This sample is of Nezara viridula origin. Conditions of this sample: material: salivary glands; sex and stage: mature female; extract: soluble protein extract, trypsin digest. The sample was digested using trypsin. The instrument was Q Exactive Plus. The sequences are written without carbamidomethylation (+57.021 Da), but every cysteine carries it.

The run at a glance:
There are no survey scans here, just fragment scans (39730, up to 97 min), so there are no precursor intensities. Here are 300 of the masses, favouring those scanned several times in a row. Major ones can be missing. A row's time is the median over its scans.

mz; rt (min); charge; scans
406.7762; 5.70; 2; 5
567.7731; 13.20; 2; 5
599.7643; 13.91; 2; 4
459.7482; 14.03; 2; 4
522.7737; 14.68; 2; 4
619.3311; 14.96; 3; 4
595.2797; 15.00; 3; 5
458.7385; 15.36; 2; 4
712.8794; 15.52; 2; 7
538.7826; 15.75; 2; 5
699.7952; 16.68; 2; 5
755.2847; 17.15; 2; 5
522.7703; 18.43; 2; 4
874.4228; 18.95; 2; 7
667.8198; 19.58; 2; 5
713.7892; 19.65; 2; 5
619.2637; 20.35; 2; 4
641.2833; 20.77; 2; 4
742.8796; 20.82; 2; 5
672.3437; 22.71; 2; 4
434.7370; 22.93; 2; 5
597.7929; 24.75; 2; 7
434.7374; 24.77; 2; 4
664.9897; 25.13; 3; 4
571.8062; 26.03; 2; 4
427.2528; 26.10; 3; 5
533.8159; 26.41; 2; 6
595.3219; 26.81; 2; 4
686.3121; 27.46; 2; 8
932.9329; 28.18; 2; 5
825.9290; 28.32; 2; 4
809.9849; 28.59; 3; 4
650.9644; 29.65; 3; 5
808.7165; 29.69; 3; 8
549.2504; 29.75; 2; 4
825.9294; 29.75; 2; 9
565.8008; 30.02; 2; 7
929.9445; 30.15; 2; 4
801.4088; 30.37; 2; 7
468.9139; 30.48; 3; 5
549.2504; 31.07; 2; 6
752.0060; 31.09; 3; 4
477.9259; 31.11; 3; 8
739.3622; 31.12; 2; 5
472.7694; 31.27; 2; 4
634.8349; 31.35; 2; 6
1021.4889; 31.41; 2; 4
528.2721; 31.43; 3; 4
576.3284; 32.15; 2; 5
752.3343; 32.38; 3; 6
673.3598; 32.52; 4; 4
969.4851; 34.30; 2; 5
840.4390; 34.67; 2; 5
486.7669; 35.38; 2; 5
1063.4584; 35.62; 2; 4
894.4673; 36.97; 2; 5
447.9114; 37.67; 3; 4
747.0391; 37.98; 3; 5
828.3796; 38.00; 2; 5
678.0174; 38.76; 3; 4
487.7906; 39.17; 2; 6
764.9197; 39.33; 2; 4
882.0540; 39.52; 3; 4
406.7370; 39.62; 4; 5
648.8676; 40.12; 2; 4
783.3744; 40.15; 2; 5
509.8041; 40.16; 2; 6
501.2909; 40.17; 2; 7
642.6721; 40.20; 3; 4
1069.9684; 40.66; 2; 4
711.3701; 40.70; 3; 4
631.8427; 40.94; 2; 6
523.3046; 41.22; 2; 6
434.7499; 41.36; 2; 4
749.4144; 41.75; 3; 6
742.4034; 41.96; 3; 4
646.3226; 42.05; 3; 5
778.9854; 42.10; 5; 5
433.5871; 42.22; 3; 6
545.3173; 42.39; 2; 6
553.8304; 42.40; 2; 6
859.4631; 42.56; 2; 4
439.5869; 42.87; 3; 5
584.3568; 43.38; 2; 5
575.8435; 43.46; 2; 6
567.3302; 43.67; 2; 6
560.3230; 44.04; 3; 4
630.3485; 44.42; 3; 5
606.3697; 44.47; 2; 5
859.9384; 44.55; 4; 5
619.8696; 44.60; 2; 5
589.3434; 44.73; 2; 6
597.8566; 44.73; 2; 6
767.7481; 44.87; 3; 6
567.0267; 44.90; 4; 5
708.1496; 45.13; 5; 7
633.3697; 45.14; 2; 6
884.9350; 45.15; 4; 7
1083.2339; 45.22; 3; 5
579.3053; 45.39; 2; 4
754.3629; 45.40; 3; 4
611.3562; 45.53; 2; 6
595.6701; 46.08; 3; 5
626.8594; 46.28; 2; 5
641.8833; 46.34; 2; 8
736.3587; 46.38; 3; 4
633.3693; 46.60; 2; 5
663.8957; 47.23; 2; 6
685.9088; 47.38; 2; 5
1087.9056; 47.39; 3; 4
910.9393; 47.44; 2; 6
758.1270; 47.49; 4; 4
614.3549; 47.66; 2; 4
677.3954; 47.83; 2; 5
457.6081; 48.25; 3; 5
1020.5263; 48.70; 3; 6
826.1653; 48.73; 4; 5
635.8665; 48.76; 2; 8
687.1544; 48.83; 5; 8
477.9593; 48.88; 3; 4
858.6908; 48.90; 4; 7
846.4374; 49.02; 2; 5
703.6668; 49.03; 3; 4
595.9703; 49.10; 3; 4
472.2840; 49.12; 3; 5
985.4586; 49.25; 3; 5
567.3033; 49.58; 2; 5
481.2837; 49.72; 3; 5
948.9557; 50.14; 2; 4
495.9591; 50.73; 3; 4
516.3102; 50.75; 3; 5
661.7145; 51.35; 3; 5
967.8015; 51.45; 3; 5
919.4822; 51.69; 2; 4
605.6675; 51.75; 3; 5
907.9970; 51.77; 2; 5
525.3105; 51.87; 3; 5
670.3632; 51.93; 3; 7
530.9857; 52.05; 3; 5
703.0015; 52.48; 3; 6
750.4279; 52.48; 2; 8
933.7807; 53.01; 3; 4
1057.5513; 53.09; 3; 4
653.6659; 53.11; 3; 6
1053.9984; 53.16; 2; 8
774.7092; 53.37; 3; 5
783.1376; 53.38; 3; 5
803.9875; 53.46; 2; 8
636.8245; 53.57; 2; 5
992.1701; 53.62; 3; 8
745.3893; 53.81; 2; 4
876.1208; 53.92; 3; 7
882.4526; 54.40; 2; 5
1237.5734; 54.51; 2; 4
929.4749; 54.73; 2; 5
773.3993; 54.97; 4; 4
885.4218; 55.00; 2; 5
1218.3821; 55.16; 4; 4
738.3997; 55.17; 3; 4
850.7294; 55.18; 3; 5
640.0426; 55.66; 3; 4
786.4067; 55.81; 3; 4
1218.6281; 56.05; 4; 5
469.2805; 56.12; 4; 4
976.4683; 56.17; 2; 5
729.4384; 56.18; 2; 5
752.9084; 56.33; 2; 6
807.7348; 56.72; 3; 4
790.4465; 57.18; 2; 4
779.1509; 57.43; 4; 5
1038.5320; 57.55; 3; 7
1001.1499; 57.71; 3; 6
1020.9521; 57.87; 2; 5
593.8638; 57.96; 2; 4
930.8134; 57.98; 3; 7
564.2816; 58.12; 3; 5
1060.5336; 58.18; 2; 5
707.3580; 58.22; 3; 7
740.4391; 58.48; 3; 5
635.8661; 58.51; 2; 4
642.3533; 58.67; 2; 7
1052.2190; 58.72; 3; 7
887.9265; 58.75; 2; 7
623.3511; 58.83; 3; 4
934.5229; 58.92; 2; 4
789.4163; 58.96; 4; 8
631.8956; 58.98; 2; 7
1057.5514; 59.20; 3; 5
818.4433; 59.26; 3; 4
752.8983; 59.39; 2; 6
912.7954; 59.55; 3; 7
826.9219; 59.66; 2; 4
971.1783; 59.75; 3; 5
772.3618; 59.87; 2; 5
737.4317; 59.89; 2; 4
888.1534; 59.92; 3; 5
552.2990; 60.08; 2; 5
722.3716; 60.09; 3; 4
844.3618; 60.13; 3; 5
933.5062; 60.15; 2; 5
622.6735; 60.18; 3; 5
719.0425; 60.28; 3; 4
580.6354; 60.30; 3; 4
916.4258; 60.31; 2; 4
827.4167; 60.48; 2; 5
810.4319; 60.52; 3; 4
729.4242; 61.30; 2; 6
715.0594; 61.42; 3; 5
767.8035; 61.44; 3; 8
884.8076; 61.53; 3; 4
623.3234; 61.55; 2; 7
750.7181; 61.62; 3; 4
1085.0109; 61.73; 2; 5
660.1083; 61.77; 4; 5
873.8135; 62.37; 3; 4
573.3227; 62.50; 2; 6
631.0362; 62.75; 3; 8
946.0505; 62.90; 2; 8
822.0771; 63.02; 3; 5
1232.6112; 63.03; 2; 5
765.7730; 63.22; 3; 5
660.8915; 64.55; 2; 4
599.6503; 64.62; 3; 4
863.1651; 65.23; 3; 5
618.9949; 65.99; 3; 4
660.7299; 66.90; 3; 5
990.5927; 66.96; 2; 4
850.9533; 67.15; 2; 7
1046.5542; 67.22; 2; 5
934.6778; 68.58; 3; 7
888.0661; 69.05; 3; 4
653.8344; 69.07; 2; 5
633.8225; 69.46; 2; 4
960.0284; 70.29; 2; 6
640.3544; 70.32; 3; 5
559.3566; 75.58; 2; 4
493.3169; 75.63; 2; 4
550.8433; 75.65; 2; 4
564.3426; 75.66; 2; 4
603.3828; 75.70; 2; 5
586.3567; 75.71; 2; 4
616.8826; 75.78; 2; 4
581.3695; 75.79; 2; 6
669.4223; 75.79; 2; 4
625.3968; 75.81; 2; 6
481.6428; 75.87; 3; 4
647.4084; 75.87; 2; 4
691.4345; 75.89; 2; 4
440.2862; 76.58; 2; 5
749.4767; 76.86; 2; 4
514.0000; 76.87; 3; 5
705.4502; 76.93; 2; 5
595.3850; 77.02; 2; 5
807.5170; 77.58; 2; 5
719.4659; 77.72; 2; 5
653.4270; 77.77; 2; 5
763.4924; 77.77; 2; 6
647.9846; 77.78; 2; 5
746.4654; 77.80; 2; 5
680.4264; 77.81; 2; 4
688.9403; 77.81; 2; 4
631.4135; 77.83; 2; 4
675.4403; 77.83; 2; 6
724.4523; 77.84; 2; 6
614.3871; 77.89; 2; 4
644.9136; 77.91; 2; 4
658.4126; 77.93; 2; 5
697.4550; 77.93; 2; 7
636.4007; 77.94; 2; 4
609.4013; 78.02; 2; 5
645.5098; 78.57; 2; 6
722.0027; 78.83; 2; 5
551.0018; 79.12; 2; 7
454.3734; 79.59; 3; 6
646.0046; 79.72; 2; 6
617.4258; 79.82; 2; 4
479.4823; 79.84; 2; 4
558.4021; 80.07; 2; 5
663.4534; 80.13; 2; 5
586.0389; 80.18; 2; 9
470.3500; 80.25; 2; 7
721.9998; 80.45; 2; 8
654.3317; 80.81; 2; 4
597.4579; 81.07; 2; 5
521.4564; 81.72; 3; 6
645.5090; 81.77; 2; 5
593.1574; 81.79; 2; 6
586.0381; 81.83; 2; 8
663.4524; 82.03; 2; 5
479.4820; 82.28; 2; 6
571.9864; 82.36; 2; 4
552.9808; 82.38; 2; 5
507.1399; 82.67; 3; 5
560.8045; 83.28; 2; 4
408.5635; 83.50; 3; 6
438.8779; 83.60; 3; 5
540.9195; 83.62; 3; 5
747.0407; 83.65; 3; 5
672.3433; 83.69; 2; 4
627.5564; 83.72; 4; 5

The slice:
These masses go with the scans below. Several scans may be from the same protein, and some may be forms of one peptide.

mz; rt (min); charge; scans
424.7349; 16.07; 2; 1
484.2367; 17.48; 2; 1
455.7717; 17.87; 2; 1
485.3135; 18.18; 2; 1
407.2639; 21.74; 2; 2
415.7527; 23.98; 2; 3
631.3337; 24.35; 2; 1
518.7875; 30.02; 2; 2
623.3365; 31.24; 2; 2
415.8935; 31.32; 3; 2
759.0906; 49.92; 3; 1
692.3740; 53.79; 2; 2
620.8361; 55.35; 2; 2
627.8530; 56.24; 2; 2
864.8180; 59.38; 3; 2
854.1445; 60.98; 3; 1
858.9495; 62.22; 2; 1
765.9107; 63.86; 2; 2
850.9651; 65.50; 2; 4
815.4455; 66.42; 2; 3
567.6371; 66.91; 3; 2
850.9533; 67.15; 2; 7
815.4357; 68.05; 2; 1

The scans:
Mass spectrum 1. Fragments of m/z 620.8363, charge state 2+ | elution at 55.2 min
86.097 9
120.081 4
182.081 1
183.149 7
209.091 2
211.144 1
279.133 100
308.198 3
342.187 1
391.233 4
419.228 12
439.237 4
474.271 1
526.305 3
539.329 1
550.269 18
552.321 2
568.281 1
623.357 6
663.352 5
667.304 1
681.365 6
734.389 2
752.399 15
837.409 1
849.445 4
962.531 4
Peptide candidates: {"EPPIMLAPIPY": "99%"}
Annotation: 182.08 = y1; 279.13 = y2; 568.28 = b5; 681.37 = b6; 752.40 = b7; 849.45 = b8; 962.53 = b9; 209.09 = b2-H2O; 419.23 = b4-H2O; 550.27 = b5-H2O; 663.35 = b6-H2O; 734.39 = b7-H2O; 183.15 = int PI-CO; 211.14 = int PI; 308.20 = int PPI; 439.24 = int PPIM; 526.31 = int PIMLA; 552.32 = int PPIML; 623.36 = int PPIMLA; 86.10 = L/I immonium

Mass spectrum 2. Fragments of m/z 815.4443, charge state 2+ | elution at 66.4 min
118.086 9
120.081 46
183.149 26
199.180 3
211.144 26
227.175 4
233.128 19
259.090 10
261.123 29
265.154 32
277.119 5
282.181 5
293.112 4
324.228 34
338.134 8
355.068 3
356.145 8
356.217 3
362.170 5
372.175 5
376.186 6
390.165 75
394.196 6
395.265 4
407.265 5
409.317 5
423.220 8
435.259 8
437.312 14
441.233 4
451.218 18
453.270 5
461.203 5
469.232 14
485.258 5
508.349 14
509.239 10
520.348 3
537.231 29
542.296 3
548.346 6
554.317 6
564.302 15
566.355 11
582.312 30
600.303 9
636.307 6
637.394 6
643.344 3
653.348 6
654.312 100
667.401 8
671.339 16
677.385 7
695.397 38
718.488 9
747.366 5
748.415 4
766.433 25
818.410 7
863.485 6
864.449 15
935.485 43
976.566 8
Peptide candidates: {"EEPILLAPIPYEFV": "99%"}
Annotation: 118.09 = y1; 265.15 = y2; 394.20 = y3; 654.31 = y5; 864.45 = y7; 935.49 = y8; 259.09 = b2; 356.15 = b3; 469.23 = b4; 582.31 = b5; 695.40 = b6; 766.43 = b7; 863.49 = b8; 976.57 = b9; 376.19 = y3-H2O; 636.31 = y5-H2O; 338.13 = b3-H2O; 451.22 = b4-H2O; 564.30 = b5-H2O; 677.39 = b6-H2O; 748.42 = b7-H2O; 441.23 = a4; 554.32 = a5; 667.40 = a6; 183.15 = int PI-CO; 199.18 = int IL-CO; 211.14 = int PI; 227.18 = int IL; 233.13 = int PY-CO; 261.12 = int PY; 277.12 = int EF; 282.18 = int LAP; 293.11 = int YE; 324.23 = int PIL; 390.17 = int PYE; 395.27 = int LLAP; 437.31 = int PILL; 453.27 = int EPIL; 508.35 = int PILLA; 537.23 = int PYEF; 600.30 = int PIPYE; 747.37 = int PIPYEF; 120.08 = F immonium

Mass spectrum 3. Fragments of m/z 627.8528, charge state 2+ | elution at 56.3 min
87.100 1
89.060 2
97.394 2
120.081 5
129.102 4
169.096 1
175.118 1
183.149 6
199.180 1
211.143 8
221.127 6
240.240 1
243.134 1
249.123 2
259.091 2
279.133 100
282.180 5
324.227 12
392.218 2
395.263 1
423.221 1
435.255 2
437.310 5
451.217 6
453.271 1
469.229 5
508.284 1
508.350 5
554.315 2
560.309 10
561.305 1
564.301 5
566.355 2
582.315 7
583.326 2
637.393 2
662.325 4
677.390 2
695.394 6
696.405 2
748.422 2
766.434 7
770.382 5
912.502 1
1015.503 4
Relative to scan 2, this peptide measures about 375.18 Da lighter. Shared peaks include that scan's b2, b4, b5, b6 and b7. Shifted by that mass: scan 2's y5 to 279.13 (y2 here), y8 to 560.31 (y5 here).
Peptide candidates: {"EEPILLAPIPY": "99%"}
Annotation: 279.13 = y2; 392.22 = y3; 560.31 = y5; 259.09 = b2; 469.23 = b4; 582.32 = b5; 695.39 = b6; 766.43 = b7; 451.22 = b4-H2O; 564.30 = b5-H2O; 677.39 = b6-H2O; 748.42 = b7-H2O; 554.32 = a5; 169.10 = int AP; 183.15 = int PI-CO; 211.14 = int PI; 282.18 = int LAP; 324.23 = int PIL; 395.26 = int LLAP; 437.31 = int PILL; 453.27 = int EPIL; 508.35 = int PILLA

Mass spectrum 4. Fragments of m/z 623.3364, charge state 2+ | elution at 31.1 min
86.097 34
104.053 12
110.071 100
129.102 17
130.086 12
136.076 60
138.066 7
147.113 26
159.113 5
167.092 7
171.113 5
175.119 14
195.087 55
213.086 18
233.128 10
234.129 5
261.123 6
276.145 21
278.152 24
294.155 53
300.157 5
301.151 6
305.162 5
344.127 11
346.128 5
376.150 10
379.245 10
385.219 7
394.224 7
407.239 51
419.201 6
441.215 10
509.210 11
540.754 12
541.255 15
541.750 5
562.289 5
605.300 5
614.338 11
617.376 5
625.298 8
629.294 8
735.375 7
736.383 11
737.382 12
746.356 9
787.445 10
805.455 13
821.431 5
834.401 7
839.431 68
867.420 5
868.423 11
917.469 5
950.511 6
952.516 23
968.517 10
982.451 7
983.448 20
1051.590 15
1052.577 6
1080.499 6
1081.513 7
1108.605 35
Peptide candidates: {"HGVIPLSTYMK": "99%"}
Annotation: 147.11 = y1; 278.15 = y2; 441.22 = y3; 629.29 = y5; 839.43 = y7; 952.52 = y8; 1051.59 = y9; 1108.61 = y10; 195.09 = b2; 294.16 = b3; 407.24 = b4; 617.38 = b6; 805.46 = b8; 968.52 = b9; 129.10 = y1-H2O; 130.09 = y1-NH3; 261.12 = y2-NH3; 276.15 = b3-H2O; 787.45 = b8-H2O; 394.22 = b8-H2O++; 950.51 = b9-H2O; 167.09 = a2; 379.25 = a4; 562.29 = int PLSTY; 86.10 = L/I immonium; 104.05 = M immonium; 110.07 = H immonium; 136.08 = Y immonium

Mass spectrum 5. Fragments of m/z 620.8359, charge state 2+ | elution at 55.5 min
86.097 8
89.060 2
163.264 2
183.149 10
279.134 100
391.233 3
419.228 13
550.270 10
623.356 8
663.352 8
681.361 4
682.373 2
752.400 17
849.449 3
The same precursor as scan 1 and at about the same time. The peaks in common include scan 1's b6, b7, b8 and y2.
Peptide candidates: {"EPPIMLAPIPY": "90%"}
Annotation: 279.13 = y2; 681.36 = b6; 752.40 = b7; 849.45 = b8; 419.23 = b4-H2O; 550.27 = b5-H2O; 663.35 = b6-H2O; 623.36 = int PPIMLA; 86.10 = L/I immonium

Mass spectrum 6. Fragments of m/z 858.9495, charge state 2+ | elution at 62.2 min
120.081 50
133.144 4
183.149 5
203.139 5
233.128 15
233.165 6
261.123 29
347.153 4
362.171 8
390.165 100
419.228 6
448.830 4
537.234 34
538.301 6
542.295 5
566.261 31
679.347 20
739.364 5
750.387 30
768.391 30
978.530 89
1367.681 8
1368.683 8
Peptide candidates: {"EPPIM[Oxidation]LAPIPYEFIA": "90%"}
Annotation: 203.14 = y2; 739.36 = y6; 768.39 = b7; 978.53 = b9; 1367.68 = b12; 419.23 = b4-H2O; 566.26 = b5-H2O; 679.35 = b6-H2O; 750.39 = b7-H2O; 261.12 = int IM[Oxidation]; 390.17 = int PYE; 537.23 = int PYEF; 542.30 = int PIM[Oxidation]LA; 120.08 = F immonium; 1368.68 = b12 13C

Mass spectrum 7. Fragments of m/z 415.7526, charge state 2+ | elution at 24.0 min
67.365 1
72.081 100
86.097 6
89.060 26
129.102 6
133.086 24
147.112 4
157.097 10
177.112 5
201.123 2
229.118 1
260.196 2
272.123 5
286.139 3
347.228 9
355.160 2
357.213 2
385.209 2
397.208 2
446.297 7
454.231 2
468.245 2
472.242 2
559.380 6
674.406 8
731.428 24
Peptide candidates: {"VGDIVSIK": "99%"}
Annotation: 147.11 = y1; 260.20 = y2; 347.23 = y3; 446.30 = y4; 559.38 = y5; 674.41 = y6; 731.43 = y7; 157.10 = b2; 272.12 = b3; 385.21 = b4; 357.21 = y7-H2O++; 129.10 = a2; 201.12 = int SI; 229.12 = int DI; 286.14 = int GDI; 72.08 = V immonium; 86.10 = L/I immonium

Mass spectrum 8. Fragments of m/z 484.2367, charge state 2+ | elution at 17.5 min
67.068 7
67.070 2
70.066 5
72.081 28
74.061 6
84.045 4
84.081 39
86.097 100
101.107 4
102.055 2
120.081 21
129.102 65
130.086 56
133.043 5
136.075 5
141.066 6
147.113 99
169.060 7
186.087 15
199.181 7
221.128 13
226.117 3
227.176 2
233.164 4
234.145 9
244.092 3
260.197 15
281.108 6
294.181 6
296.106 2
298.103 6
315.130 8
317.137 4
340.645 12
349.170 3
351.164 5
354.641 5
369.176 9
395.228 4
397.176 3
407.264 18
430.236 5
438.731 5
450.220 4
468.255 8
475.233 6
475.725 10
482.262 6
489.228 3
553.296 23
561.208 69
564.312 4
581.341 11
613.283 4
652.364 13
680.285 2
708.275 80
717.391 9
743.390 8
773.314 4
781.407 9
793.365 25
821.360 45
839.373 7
Peptide candidates: {"CREDFLK": "95%"}
Annotation: 147.11 = y1; 260.20 = y2; 407.26 = y3; 317.14 = b2; 561.21 = b4; 281.11 = b4++; 708.28 = b5; 354.64 = b5++; 821.36 = b6; 129.10 = y1-H2O; 130.09 = y1-NH3; 133.04 = a1; 680.29 = a5; 793.37 = a6; 475.23 = parent-H2O++; 475.73 = parent-NH3++; 84.05 = E-H2O immonium; 84.08 = K-NH3 immonium; 86.10 = L/I immonium; 101.11 = K immonium; 102.06 = E immonium; 120.08 = F immonium

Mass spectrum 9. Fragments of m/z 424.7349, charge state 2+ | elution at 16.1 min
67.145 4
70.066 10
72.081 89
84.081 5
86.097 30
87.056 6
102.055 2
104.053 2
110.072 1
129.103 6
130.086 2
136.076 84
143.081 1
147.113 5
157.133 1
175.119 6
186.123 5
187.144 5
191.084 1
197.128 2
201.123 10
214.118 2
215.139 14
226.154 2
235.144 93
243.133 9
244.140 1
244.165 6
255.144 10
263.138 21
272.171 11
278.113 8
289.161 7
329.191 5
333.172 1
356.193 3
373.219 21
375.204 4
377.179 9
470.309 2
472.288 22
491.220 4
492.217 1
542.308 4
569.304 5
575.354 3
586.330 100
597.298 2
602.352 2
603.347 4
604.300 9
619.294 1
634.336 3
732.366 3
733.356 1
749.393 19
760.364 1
Peptide candidates: {"VYNVTPR": "99%"}
Annotation: 175.12 = y1; 272.17 = y2; 373.22 = y3; 472.29 = y4; 586.33 = y5; 749.39 = y6; 375.20 = y6++; 263.14 = b2; 377.18 = b3; 255.14 = y2-NH3; 356.19 = y3-NH3; 569.30 = y5-NH3; 732.37 = y6-NH3; 235.14 = a2; 186.12 = int NV-CO; 201.12 = int VT; 214.12 = int NV; 278.11 = int YN; 70.07 = P immonium; 72.08 = V immonium; 87.06 = N immonium; 136.08 = Y immonium

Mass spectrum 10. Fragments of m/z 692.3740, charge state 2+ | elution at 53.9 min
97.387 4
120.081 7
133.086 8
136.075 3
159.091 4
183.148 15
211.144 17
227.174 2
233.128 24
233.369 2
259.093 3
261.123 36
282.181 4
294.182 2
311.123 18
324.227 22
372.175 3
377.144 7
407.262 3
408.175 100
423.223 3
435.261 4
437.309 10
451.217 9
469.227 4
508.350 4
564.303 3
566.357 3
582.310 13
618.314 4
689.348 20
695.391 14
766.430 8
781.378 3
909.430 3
Compared with scan 3, the neutral mass is about 129.04 Da heavier. Shared peaks include that scan's b2, b4, b5, b6 and b7. Shifted by that mass: scan 3's y2 to 408.18 (y3 here), y5 to 689.35 (y6 here).
Peptide candidates: {"EEPILLAPIPYE": "99%"}
Annotation: 311.12 = y2; 408.18 = y3; 618.31 = y5; 689.35 = y6; 259.09 = b2; 469.23 = b4; 582.31 = b5; 695.39 = b6; 766.43 = b7; 451.22 = b4-H2O; 564.30 = b5-H2O; 183.15 = int PI-CO; 211.14 = int PI; 227.17 = int IL; 233.13 = int PY-CO; 261.12 = int PY; 282.18 = int LAP; 324.23 = int PIL; 437.31 = int PILL; 508.35 = int PILLA; 136.08 = Y immonium

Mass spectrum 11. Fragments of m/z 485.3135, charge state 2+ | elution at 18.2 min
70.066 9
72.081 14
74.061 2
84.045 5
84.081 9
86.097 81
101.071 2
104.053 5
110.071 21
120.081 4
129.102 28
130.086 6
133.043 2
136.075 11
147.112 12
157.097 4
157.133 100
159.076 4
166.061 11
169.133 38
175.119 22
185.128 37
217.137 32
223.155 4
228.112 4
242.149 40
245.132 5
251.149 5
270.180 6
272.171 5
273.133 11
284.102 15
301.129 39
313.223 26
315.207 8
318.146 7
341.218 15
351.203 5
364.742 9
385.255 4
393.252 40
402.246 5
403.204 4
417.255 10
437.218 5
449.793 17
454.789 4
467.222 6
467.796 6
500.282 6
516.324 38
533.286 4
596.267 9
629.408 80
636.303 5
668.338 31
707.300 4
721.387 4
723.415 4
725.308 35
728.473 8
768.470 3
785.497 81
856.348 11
Peptide candidates: {"ALGVIVNKR": "99%"}
Annotation: 175.12 = y1; 417.26 = y3; 516.32 = y4; 629.41 = y5; 315.21 = y5++; 728.47 = y6; 364.74 = y6++; 785.50 = y7; 393.25 = y7++; 449.79 = y8++; 185.13 = b2; 242.15 = b3; 341.22 = b4; 768.47 = y7-NH3; 157.13 = a2; 313.22 = a4; 129.10 = int GV-CO; 157.10 = int GV; 270.18 = int LGV; 72.08 = V immonium; 84.08 = K-NH3 immonium; 86.10 = L/I immonium

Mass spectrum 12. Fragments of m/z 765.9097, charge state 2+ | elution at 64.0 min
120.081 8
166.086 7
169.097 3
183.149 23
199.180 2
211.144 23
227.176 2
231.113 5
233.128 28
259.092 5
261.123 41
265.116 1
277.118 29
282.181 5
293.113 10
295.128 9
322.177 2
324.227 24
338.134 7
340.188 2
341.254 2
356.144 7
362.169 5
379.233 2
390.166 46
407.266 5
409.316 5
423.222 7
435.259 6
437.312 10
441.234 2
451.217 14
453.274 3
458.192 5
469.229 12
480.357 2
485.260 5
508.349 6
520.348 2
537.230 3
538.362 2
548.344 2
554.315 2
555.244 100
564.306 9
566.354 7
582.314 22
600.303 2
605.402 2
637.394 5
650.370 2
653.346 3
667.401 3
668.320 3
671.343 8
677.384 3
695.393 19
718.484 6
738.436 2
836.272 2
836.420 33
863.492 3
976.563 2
Relative to scan 2, this peptide measures about 99.07 Da lighter. Recurring here: that scan's b2, b3, b4, b5, b6, b8 and b9. Shifted by that mass: scan 2's y2 to 166.09 (y1 here), y3 to 295.13 (y2 here), y5 to 555.24 (y4 here), y8 to 836.42 (y7 here).
Peptide candidates: {"EEPILLAPIPYEF": "99%"}
Annotation: 166.09 = y1; 295.13 = y2; 458.19 = y3; 555.24 = y4; 668.32 = y5; 836.42 = y7; 259.09 = b2; 356.14 = b3; 469.23 = b4; 582.31 = b5; 695.39 = b6; 863.49 = b8; 976.56 = b9; 277.12 = y2-H2O; 537.23 = y4-H2O; 338.13 = b3-H2O; 451.22 = b4-H2O; 564.31 = b5-H2O; 677.38 = b6-H2O; 441.23 = a4; 554.32 = a5; 667.40 = a6; 169.10 = int AP; 183.15 = int PI-CO; 199.18 = int IL-CO; 211.14 = int PI; 227.18 = int IL; 233.13 = int PY-CO; 261.12 = int PY; 265.12 = int YE-CO; 282.18 = int LAP; 293.11 = int YE; 322.18 = int EPI-H2O; 324.23 = int PIL; 340.19 = int EPI; 379.23 = int APIP; 390.17 = int PYE; 437.31 = int PILL; 508.35 = int PILLA; 600.30 = int PIPYE; 605.40 = int PILLAP; 120.08 = F immonium

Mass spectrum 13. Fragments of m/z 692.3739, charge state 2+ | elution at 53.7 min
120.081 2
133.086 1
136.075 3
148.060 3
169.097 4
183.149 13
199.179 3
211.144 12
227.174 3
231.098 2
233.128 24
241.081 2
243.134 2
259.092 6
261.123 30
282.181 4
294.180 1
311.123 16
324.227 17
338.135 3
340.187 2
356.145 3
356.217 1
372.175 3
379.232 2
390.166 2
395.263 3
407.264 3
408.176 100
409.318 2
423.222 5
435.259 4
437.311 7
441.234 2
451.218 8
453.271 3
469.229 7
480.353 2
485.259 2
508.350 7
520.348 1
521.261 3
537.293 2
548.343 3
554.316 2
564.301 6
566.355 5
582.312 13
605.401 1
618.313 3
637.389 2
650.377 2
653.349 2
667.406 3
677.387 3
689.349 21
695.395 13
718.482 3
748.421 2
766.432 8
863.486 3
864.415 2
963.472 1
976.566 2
Same precursor as scan 10 and at about the same time. Recurring here: scan 10's b4, b5, b6, b7, y2, y3, y5 and y6.
Peptide candidates: {"EEPILLAPIPYE": "99%"}
Annotation: 148.06 = y1; 311.12 = y2; 408.18 = y3; 521.26 = y4; 618.31 = y5; 689.35 = y6; 259.09 = b2; 356.15 = b3; 469.23 = b4; 582.31 = b5; 695.40 = b6; 766.43 = b7; 863.49 = b8; 976.57 = b9; 390.17 = y3-H2O; 241.08 = b2-H2O; 338.14 = b3-H2O; 451.22 = b4-H2O; 564.30 = b5-H2O; 677.39 = b6-H2O; 748.42 = b7-H2O; 231.10 = a2; 441.23 = a4; 554.32 = a5; 169.10 = int AP; 183.15 = int PI-CO; 199.18 = int IL-CO; 211.14 = int PI; 227.17 = int IL; 233.13 = int PY-CO; 261.12 = int PY; 282.18 = int LAP; 324.23 = int PIL; 340.19 = int EPI; 379.23 = int APIP; 395.26 = int LLAP; 437.31 = int PILL; 453.27 = int EPIL; 508.35 = int PILLA; 605.40 = int PILLAP; 136.08 = Y immonium

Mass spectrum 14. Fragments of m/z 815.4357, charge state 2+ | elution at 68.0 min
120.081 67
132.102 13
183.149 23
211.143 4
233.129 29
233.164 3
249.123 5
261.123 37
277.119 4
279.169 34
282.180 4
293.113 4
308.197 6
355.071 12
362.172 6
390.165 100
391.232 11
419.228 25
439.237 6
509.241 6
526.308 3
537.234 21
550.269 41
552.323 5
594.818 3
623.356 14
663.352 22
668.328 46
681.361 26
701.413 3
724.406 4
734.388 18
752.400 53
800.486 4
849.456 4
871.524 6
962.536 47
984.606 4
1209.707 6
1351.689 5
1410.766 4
Against scan 1, this peptide measures about 389.20 Da heavier. The peaks in common include scan 1's b6, b7, b8 and b9. Shifted by that mass: that scan's y2 to 668.33 (y5 here).
Peptide candidates: {"EPPIMLAPIPYEFI": "90%"}
Annotation: 132.10 = y1; 279.17 = y2; 668.33 = y5; 681.36 = b6; 752.40 = b7; 849.46 = b8; 962.54 = b9; 1351.69 = b12; 419.23 = b4-H2O; 550.27 = b5-H2O; 663.35 = b6-H2O; 734.39 = b7-H2O; 724.41 = a7; 183.15 = int PI-CO; 211.14 = int PI; 233.13 = int PY-CO; 249.12 = int EF-CO; 261.12 = int PY; 277.12 = int EF; 282.18 = int LAP; 293.11 = int YE; 308.20 = int PPI; 390.17 = int PYE; 439.24 = int PPIM; 526.31 = int PIMLA; 537.23 = int PYEF; 552.32 = int PPIML; 623.36 = int PPIMLA; 120.08 = F immonium

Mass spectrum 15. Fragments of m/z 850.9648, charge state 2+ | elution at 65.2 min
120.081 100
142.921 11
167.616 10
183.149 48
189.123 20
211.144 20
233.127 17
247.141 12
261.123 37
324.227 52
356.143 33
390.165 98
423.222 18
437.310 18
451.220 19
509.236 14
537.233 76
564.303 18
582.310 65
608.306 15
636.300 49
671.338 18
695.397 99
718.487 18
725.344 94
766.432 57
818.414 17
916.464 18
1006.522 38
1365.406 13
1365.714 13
Compared with scan 2, the neutral mass is about 71.04 Da heavier. Shared peaks include that scan's b3, b5, b6 and b7. Moved by the same mass: scan 2's y1 to 189.12 (y2 here), y5 to 725.34 (y6 here), y8 to 1006.52 (y9 here).
Peptide candidates: {"EEPILLAPIPYEFVA": "99%"}
Annotation: 189.12 = y2; 725.34 = y6; 1006.52 = y9; 356.14 = b3; 582.31 = b5; 695.40 = b6; 766.43 = b7; 1365.71 = b12; 451.22 = b4-H2O; 564.30 = b5-H2O; 183.15 = int PI-CO; 211.14 = int PI; 233.13 = int PY-CO; 247.14 = int FV; 261.12 = int PY; 324.23 = int PIL; 390.17 = int PYE; 437.31 = int PILL; 537.23 = int PYEF; 636.30 = int PYEFV; 120.08 = F immonium

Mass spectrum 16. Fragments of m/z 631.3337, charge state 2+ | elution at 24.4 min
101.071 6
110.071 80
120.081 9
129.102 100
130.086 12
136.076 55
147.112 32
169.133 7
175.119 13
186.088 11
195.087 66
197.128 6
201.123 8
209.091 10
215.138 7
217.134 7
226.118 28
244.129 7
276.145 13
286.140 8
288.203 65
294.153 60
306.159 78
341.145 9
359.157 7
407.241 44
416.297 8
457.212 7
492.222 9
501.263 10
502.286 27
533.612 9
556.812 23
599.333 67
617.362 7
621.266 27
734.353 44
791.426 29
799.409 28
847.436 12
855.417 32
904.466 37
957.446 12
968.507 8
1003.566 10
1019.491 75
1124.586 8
Relative to scan 4, the neutral mass is about 15.99 Da heavier. The peaks in common include that scan's b2, b3, b4, b6, b9 and y1. Moved by the same mass: that scan's y3 to 457.21, y7 to 855.42, y10 to 1124.59.
Peptide candidates: {"HGVIPLSTYM[Oxidation]K": "98%"}
Annotation: 147.11 = y1; 457.21 = y3; 855.42 = y7; 1124.59 = y10; 195.09 = b2; 294.15 = b3; 407.24 = b4; 617.36 = b6; 968.51 = b9; 129.10 = y1-H2O; 130.09 = y1-NH3; 791.43 = y7-CH4SO; 276.15 = b3-H2O; 599.33 = parent-CH4SO++; 110.07 = H immonium; 136.08 = Y immonium
Looks chimeric with: DKDGLLEADMR, 2+, precursor 631.81. Ions: 175.12 = y1; 244.13 = b2; 306.16 = y2; 359.16 = b3; 492.22 = y4; 621.27 = y5; 957.45 = b9

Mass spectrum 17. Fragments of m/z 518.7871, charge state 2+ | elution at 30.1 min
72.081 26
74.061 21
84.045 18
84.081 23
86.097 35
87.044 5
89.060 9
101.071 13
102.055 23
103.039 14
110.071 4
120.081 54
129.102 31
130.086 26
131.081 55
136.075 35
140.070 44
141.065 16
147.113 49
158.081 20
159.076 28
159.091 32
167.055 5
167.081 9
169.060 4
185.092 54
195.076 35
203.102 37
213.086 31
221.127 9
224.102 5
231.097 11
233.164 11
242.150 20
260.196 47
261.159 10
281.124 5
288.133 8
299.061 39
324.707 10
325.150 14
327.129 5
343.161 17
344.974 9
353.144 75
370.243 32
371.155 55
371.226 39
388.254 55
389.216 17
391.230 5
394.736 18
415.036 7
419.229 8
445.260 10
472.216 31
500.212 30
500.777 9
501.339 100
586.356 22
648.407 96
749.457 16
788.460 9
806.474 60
Peptide candidates: {"ETGTFIQLK": "99%"}
Annotation: 147.11 = y1; 260.20 = y2; 388.25 = y3; 501.34 = y4; 648.41 = y5; 324.71 = y5++; 749.46 = y6; 806.47 = y7; 231.10 = b2; 129.10 = y1-H2O; 130.09 = y1-NH3; 370.24 = y3-H2O; 371.23 = y3-NH3; 788.46 = y7-H2O; 394.74 = y7-H2O++; 445.26 = y8-H2O++; 213.09 = b2-H2O; 371.16 = b4-H2O; 102.06 = a1; 203.10 = a2; 131.08 = int TG-CO; 141.07 = int TG-H2O; 159.08 = int TG; 233.16 = int FI-CO; 242.15 = int IQ; 261.16 = int FI; 389.22 = int FIQ; 419.23 = int GTFI; 74.06 = T immonium; 84.05 = E-H2O immonium; 84.08 = K-NH3 immonium; 86.10 = L/I immonium; 101.07 = Q immonium; 120.08 = F immonium

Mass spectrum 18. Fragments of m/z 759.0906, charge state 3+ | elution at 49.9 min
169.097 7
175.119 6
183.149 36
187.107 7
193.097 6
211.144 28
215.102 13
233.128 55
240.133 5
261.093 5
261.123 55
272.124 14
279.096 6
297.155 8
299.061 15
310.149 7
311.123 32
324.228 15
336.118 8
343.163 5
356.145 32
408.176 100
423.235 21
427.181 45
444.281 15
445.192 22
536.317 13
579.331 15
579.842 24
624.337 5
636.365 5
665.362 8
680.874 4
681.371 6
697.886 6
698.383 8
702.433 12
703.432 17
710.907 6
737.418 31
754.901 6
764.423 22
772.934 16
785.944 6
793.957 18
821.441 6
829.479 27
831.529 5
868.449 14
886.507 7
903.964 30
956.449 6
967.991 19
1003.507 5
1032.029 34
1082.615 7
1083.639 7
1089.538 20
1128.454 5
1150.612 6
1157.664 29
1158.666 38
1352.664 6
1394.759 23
Compared with scan 10, the neutral mass is about 891.52 Da heavier. Shared peaks include scan 10's y2 and y3. Shifted by that mass: that scan's b2 to 1150.61 (b10 here).
Peptide candidates: {"TAHLIEVKEEPILLAPIPYE": "99%"}
Annotation: 311.12 = y2; 408.18 = y3; 310.15 = b3; 423.24 = b4; 536.32 = b5; 665.36 = b6; 764.42 = b7; 1150.61 = b10; 624.34 = b11++; 680.87 = b12++; 737.42 = b13++; 793.96 = b14++; 829.48 = b15++; 324.23 = int PIL; 356.15 = int EEP; 681.37 = b12++ 13C

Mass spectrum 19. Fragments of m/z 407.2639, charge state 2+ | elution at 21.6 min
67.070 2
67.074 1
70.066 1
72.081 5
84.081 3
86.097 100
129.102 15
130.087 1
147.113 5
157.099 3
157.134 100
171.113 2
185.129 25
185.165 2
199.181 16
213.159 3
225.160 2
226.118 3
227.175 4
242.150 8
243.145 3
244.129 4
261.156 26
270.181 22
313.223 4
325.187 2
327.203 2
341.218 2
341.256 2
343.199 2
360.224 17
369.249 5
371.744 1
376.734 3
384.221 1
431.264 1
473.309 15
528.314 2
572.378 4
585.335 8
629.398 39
Against scan 11, the neutral mass is about 156.10 Da lighter. The peaks in common include scan 11's b2, b3 and b4. Shifted by that mass: scan 11's y3 to 261.16 (y2 here), y4 to 360.22 (y3 here), y5 to 473.31 (y4 here), y6 to 572.38 (y5 here), y7 to 629.40 (y6 here).
Peptide candidates: {"ALGVIVNK": "99%"}
Annotation: 147.11 = y1; 261.16 = y2; 360.22 = y3; 473.31 = y4; 572.38 = y5; 629.40 = y6; 371.74 = y7++; 185.13 = b2; 242.15 = b3; 341.22 = b4; 129.10 = y1-H2O; 130.09 = y1-NH3; 243.15 = y2-H2O; 244.13 = y2-NH3; 343.20 = y3-NH3; 157.13 = a2; 313.22 = a4; 157.10 = int GV; 171.11 = int LG; 185.17 = int VI-CO; 213.16 = int VI; 270.18 = int LGV; 327.20 = int IVN; 369.25 = int GVIV; 72.08 = V immonium; 84.08 = K-NH3 immonium; 86.10 = L/I immonium

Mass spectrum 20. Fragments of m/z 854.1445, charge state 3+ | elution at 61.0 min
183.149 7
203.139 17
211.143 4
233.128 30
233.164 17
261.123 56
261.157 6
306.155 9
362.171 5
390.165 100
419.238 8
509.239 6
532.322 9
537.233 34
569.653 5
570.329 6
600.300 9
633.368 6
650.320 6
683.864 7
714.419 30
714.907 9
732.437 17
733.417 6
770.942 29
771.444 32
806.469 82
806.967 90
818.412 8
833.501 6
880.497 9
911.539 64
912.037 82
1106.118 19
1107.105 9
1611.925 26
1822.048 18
Compared with scan 6, the neutral mass is about 843.53 Da heavier. The peaks in common include scan 6's y2. Shifted by that mass: that scan's b7 to 1611.93 (b15 here), b9 to 1822.05 (b17 here).
Peptide candidates: {"PAHLITVKEPPIMLAPIPYEFIA": "99%"}
Annotation: 203.14 = y2; 306.16 = b3; 419.24 = b4; 532.32 = b5; 633.37 = b6; 732.44 = b7; 770.94 = b14++; 1611.93 = b15; 806.47 = b15++; 1822.05 = b17; 911.54 = b17++; 1106.12 = b20++; 390.17 = int PYE; 537.23 = int PYEF; 600.30 = int PIPYE; 650.32 = int PYEFI; 771.44 = b14++ 13C; 806.97 = b15++ 13C; 912.04 = b17++ 13C

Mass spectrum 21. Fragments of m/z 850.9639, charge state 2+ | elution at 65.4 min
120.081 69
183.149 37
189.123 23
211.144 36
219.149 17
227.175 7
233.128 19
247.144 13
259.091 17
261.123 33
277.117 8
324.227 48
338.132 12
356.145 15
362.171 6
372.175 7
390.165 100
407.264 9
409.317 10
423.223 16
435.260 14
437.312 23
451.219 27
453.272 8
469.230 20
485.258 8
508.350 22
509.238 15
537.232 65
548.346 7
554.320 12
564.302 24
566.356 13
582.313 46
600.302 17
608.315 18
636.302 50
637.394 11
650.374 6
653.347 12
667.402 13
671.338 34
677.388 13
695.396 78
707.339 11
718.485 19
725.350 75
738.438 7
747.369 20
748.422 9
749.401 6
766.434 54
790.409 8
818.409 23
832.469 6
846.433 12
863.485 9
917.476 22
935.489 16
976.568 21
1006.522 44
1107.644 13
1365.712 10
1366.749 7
Same precursor as scan 15 and at about the same time. Shared peaks include scan 15's b3, b5, b6, b7, y2, y6 and y9.
Peptide candidates: {"EEPILLAPIPYEFVA": "99%"}
Annotation: 189.12 = y2; 725.35 = y6; 935.49 = y8; 1006.52 = y9; 259.09 = b2; 356.15 = b3; 469.23 = b4; 582.31 = b5; 695.40 = b6; 766.43 = b7; 863.49 = b8; 976.57 = b9; 707.34 = y6-H2O; 917.48 = y8-H2O; 338.13 = b3-H2O; 451.22 = b4-H2O; 564.30 = b5-H2O; 677.39 = b6-H2O; 748.42 = b7-H2O; 554.32 = a5; 667.40 = a6; 738.44 = a7; 183.15 = int PI-CO; 211.14 = int PI; 219.15 = int FV-CO; 227.18 = int IL; 233.13 = int PY-CO; 247.14 = int FV; 261.12 = int PY; 277.12 = int EF; 324.23 = int PIL; 390.17 = int PYE; 437.31 = int PILL; 453.27 = int EPIL; 508.35 = int PILLA; 537.23 = int PYEF; 600.30 = int PIPYE; 636.30 = int PYEFV; 747.37 = int PIPYEF; 120.08 = F immonium

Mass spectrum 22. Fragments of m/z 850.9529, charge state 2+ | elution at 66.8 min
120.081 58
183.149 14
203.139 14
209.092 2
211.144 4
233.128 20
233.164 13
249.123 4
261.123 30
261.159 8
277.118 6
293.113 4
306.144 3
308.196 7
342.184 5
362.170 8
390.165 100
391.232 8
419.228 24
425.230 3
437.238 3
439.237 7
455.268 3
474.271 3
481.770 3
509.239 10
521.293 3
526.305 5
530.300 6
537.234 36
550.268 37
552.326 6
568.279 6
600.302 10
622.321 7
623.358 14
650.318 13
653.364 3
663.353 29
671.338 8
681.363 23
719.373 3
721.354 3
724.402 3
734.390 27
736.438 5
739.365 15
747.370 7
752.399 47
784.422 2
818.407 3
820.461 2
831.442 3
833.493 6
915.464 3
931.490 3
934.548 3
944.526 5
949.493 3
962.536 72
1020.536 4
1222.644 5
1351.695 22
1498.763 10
Relative to scan 6, the neutral mass is about 15.99 Da lighter. Shared peaks include that scan's y2 and y6. Shifted by that mass: scan 6's b7 to 752.40, b9 to 962.54, b12 to 1351.70.
Peptide candidates: {"EPPIMLAPIPYEFIA": "99%"}
Annotation: 203.14 = y2; 739.37 = y6; 949.49 = y8; 1020.54 = y9; 437.24 = b4; 568.28 = b5; 681.36 = b6; 752.40 = b7; 962.54 = b9; 1222.64 = b11; 1351.70 = b12; 1498.76 = b13; 721.35 = y6-H2O; 931.49 = y8-H2O; 209.09 = b2-H2O; 306.14 = b3-H2O; 419.23 = b4-H2O; 550.27 = b5-H2O; 663.35 = b6-H2O; 734.39 = b7-H2O; 831.44 = b8-H2O; 944.53 = b9-H2O; 653.36 = a6; 724.40 = a7; 183.15 = int PI-CO; 211.14 = int PI; 233.13 = int PY-CO; 233.16 = int FI-CO; 249.12 = int EF-CO; 261.12 = int PY; 261.16 = int FI; 277.12 = int EF; 293.11 = int YE; 308.20 = int PPI; 342.18 = int PIM; 390.17 = int PYE; 439.24 = int PPIM; 455.27 = int PIML; 526.31 = int PIMLA; 537.23 = int PYEF; 600.30 = int PIPYE; 623.36 = int PPIMLA; 650.32 = int PYEFI; 747.37 = int PIPYEF; 120.08 = F immonium

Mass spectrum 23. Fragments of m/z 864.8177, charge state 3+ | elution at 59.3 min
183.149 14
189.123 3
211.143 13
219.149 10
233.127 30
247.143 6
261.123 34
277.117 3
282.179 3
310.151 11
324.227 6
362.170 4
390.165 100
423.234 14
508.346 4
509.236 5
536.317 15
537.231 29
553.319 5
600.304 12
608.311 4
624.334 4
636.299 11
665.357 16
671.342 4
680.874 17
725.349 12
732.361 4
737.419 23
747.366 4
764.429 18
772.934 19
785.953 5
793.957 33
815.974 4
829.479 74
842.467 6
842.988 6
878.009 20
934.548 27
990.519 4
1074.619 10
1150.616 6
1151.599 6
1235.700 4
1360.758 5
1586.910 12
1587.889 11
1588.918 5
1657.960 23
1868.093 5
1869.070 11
Relative to scan 18, the neutral mass is about 317.18 Da heavier. Recurring here: that scan's b6, b7, b10, b11++, b12++, b13++, b14++ and b15++. Shifted by that mass: that scan's y3 to 725.35 (y6 here).
Peptide candidates: {"TAHLIEVKEEPILLAPIPYEFVA": "99%"}
Annotation: 189.12 = y2; 725.35 = y6; 310.15 = b3; 423.23 = b4; 536.32 = b5; 665.36 = b6; 764.43 = b7; 1150.62 = b10; 624.33 = b11++; 1360.76 = b12; 680.87 = b12++; 737.42 = b13++; 1586.91 = b14; 793.96 = b14++; 1657.96 = b15; 829.48 = b15++; 878.01 = b16++; 1868.09 = b17; 934.55 = b17++; 183.15 = int PI-CO; 211.14 = int PI; 219.15 = int FV-CO; 233.13 = int PY-CO; 247.14 = int FV; 261.12 = int PY; 277.12 = int EF; 282.18 = int LAP; 324.23 = int PIL; 390.17 = int PYE; 508.35 = int PILLA; 537.23 = int PYEF; 600.30 = int PIPYE; 636.30 = int PYEFV; 747.37 = int PIPYEF

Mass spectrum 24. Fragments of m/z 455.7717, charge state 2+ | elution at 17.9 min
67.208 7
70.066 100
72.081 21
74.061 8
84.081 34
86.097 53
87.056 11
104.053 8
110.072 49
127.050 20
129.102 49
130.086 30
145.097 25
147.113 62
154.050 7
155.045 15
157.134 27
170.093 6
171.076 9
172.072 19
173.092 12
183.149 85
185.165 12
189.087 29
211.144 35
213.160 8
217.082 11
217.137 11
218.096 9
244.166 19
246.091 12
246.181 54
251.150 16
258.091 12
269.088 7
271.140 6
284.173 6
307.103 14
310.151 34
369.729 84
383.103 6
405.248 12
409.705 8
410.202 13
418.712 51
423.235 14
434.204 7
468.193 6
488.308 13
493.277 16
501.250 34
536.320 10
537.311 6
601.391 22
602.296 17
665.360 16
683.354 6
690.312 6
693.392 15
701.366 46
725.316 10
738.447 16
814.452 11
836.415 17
Compared with scan 18, this peptide measures about 1364.72 Da lighter. The peaks in common include scan 18's b3, b4, b5 and b6.
Peptide candidates: {"TAHLIEVK": "99%"}
Annotation: 147.11 = y1; 246.18 = y2; 488.31 = y4; 601.39 = y5; 738.45 = y6; 369.73 = y6++; 405.25 = y7++; 173.09 = b2; 310.15 = b3; 423.24 = b4; 536.32 = b5; 665.36 = b6; 129.10 = y1-H2O; 130.09 = y1-NH3; 74.06 = a1; 145.10 = a2; 493.28 = int HLIE; 72.08 = V immonium; 84.08 = K-NH3 immonium; 86.10 = L/I immonium; 110.07 = H immonium

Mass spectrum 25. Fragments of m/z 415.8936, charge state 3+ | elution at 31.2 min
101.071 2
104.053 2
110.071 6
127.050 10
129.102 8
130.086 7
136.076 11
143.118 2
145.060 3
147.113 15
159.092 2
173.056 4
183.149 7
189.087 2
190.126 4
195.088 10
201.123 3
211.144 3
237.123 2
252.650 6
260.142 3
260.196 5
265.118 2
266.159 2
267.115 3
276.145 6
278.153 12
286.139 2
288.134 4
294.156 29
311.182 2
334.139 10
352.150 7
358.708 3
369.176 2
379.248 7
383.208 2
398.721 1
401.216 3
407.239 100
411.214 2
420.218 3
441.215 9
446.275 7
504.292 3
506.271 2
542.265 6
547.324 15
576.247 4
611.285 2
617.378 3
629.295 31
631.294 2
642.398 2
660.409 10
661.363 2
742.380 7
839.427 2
Same neutral mass as scan 4, in a different charge state and at about the same time. The peaks in common include scan 4's b3, b4, b6, y1, y2, y3, y5 and y7.
Peptide candidates: {"HGVIPLSTYMK": "99%"}
Annotation: 147.11 = y1; 278.15 = y2; 441.22 = y3; 542.27 = y4; 629.30 = y5; 742.38 = y6; 839.43 = y7; 420.22 = y7++; 195.09 = b2; 294.16 = b3; 407.24 = b4; 504.29 = b5; 252.65 = b5++; 617.38 = b6; 129.10 = y1-H2O; 130.09 = y1-NH3; 260.14 = y2-H2O; 611.29 = y5-H2O; 411.21 = y7-H2O++; 276.15 = b3-H2O; 266.16 = a3; 183.15 = int IP-CO; 189.09 = int ST; 201.12 = int LS; 211.14 = int IP; 237.12 = int TY-CO; 265.12 = int TY; 334.14 = int STY-H2O; 352.15 = int STY; 104.05 = M immonium; 110.07 = H immonium; 136.08 = Y immonium

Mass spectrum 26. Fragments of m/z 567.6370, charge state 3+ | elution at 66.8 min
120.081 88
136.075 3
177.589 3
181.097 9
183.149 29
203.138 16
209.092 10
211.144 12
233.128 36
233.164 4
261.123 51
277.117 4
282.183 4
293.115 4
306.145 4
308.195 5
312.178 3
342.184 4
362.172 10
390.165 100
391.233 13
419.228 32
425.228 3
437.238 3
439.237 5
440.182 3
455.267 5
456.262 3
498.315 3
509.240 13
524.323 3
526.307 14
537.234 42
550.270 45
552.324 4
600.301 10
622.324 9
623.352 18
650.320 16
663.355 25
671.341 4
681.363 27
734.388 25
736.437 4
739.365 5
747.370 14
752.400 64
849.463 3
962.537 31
Same neutral mass as scan 22, in a different charge state and at about the same time. The peaks in common include that scan's b4, b6, b7, b9, y2 and y6.
Peptide candidates: {"EPPIMLAPIPYEFIA": "90%"}
Annotation: 203.14 = y2; 739.37 = y6; 437.24 = b4; 681.36 = b6; 752.40 = b7; 962.54 = b9; 209.09 = b2-H2O; 306.15 = b3-H2O; 419.23 = b4-H2O; 550.27 = b5-H2O; 663.36 = b6-H2O; 734.39 = b7-H2O; 183.15 = int PI-CO; 211.14 = int PI; 233.13 = int PY-CO; 261.12 = int PY; 277.12 = int EF; 282.18 = int LAP; 293.12 = int YE; 308.20 = int PPI; 342.18 = int PIM; 390.17 = int PYE; 439.24 = int PPIM; 440.18 = int YEF; 455.27 = int PIML; 526.31 = int PIMLA; 537.23 = int PYEF; 552.32 = int PPIML; 600.30 = int PIPYE; 650.32 = int PYEFI; 747.37 = int PIPYEF; 120.08 = F immonium; 136.08 = Y immonium

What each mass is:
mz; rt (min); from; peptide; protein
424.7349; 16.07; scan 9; VYNVTPR; Large ribosomal subunit protein eL21 (A0A9P0H4K8)
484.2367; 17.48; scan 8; CREDFLK; Large ribosomal subunit protein eL21 (A0A9P0H4K8)
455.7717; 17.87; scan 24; TAHLIEVK; Large ribosomal subunit protein eL21 (A0A9P0H4K8)
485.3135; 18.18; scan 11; ALGVIVNKR; Large ribosomal subunit protein eL21 (A0A9P0H4K8)
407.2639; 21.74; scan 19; ALGVIVNK; Large ribosomal subunit protein eL21 (A0A9P0H4K8)
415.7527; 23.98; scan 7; VGDIVSIK; Large ribosomal subunit protein eL21 (A0A9P0H4K8)
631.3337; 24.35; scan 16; HGVIPLSTYM[Oxidation]K; Large ribosomal subunit protein eL21 (A0A9P0H4K8)
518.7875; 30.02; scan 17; ETGTFIQLK; Large ribosomal subunit protein eL21 (A0A9P0H4K8)
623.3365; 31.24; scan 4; HGVIPLSTYMK; Large ribosomal subunit protein eL21 (A0A9P0H4K8)
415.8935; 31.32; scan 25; HGVIPLSTYMK; Large ribosomal subunit protein eL21 (A0A9P0H4K8)
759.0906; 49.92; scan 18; TAHLIEVKEEPILLAPIPYE; Large ribosomal subunit protein eL21 (A0A9P0H4K8)
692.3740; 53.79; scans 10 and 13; EEPILLAPIPYE; Large ribosomal subunit protein eL21 (A0A9P0H4K8)
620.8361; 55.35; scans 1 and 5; EPPIMLAPIPY; a variant or close relative of Large ribosomal subunit protein eL21 (A0A9P0H4K8)
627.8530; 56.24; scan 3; EEPILLAPIPY; Large ribosomal subunit protein eL21 (A0A9P0H4K8)
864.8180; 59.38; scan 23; TAHLIEVKEEPILLAPIPYEFVA; Large ribosomal subunit protein eL21 (A0A9P0H4K8)
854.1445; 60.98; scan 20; PAHLITVKEPPIMLAPIPYEFIA; a variant or close relative of Large ribosomal subunit protein eL21 (A0A9P0H4K8)
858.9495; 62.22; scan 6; EPPIM[Oxidation]LAPIPYEFIA; a variant or close relative of Large ribosomal subunit protein eL21 (A0A9P0H4K8)
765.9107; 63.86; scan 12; EEPILLAPIPYEF; Large ribosomal subunit protein eL21 (A0A9P0H4K8)
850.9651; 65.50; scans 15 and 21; EEPILLAPIPYEFVA; Large ribosomal subunit protein eL21 (A0A9P0H4K8)
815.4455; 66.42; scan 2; EEPILLAPIPYEFV; Large ribosomal subunit protein eL21 (A0A9P0H4K8)
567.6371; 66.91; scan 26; EPPIMLAPIPYEFIA; a variant or close relative of Large ribosomal subunit protein eL21 (A0A9P0H4K8)
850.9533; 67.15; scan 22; EPPIMLAPIPYEFIA; a variant or close relative of Large ribosomal subunit protein eL21 (A0A9P0H4K8)
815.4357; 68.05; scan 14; EPPIMLAPIPYEFI; a variant or close relative of Large ribosomal subunit protein eL21 (A0A9P0H4K8)

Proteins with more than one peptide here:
- Scans 1, 2, 3, 4, 5, 6, 7, 8, 9, 10, 11, 12, 13, 14, 15, 16, 17, 18, 19, 20, 21, 22, 23, 24, 25 and 26: 19 peptides of Large ribosomal subunit protein eL21 (NEZAVI_LOCUS5295, A0A9P0H4K8) or of its close relatives.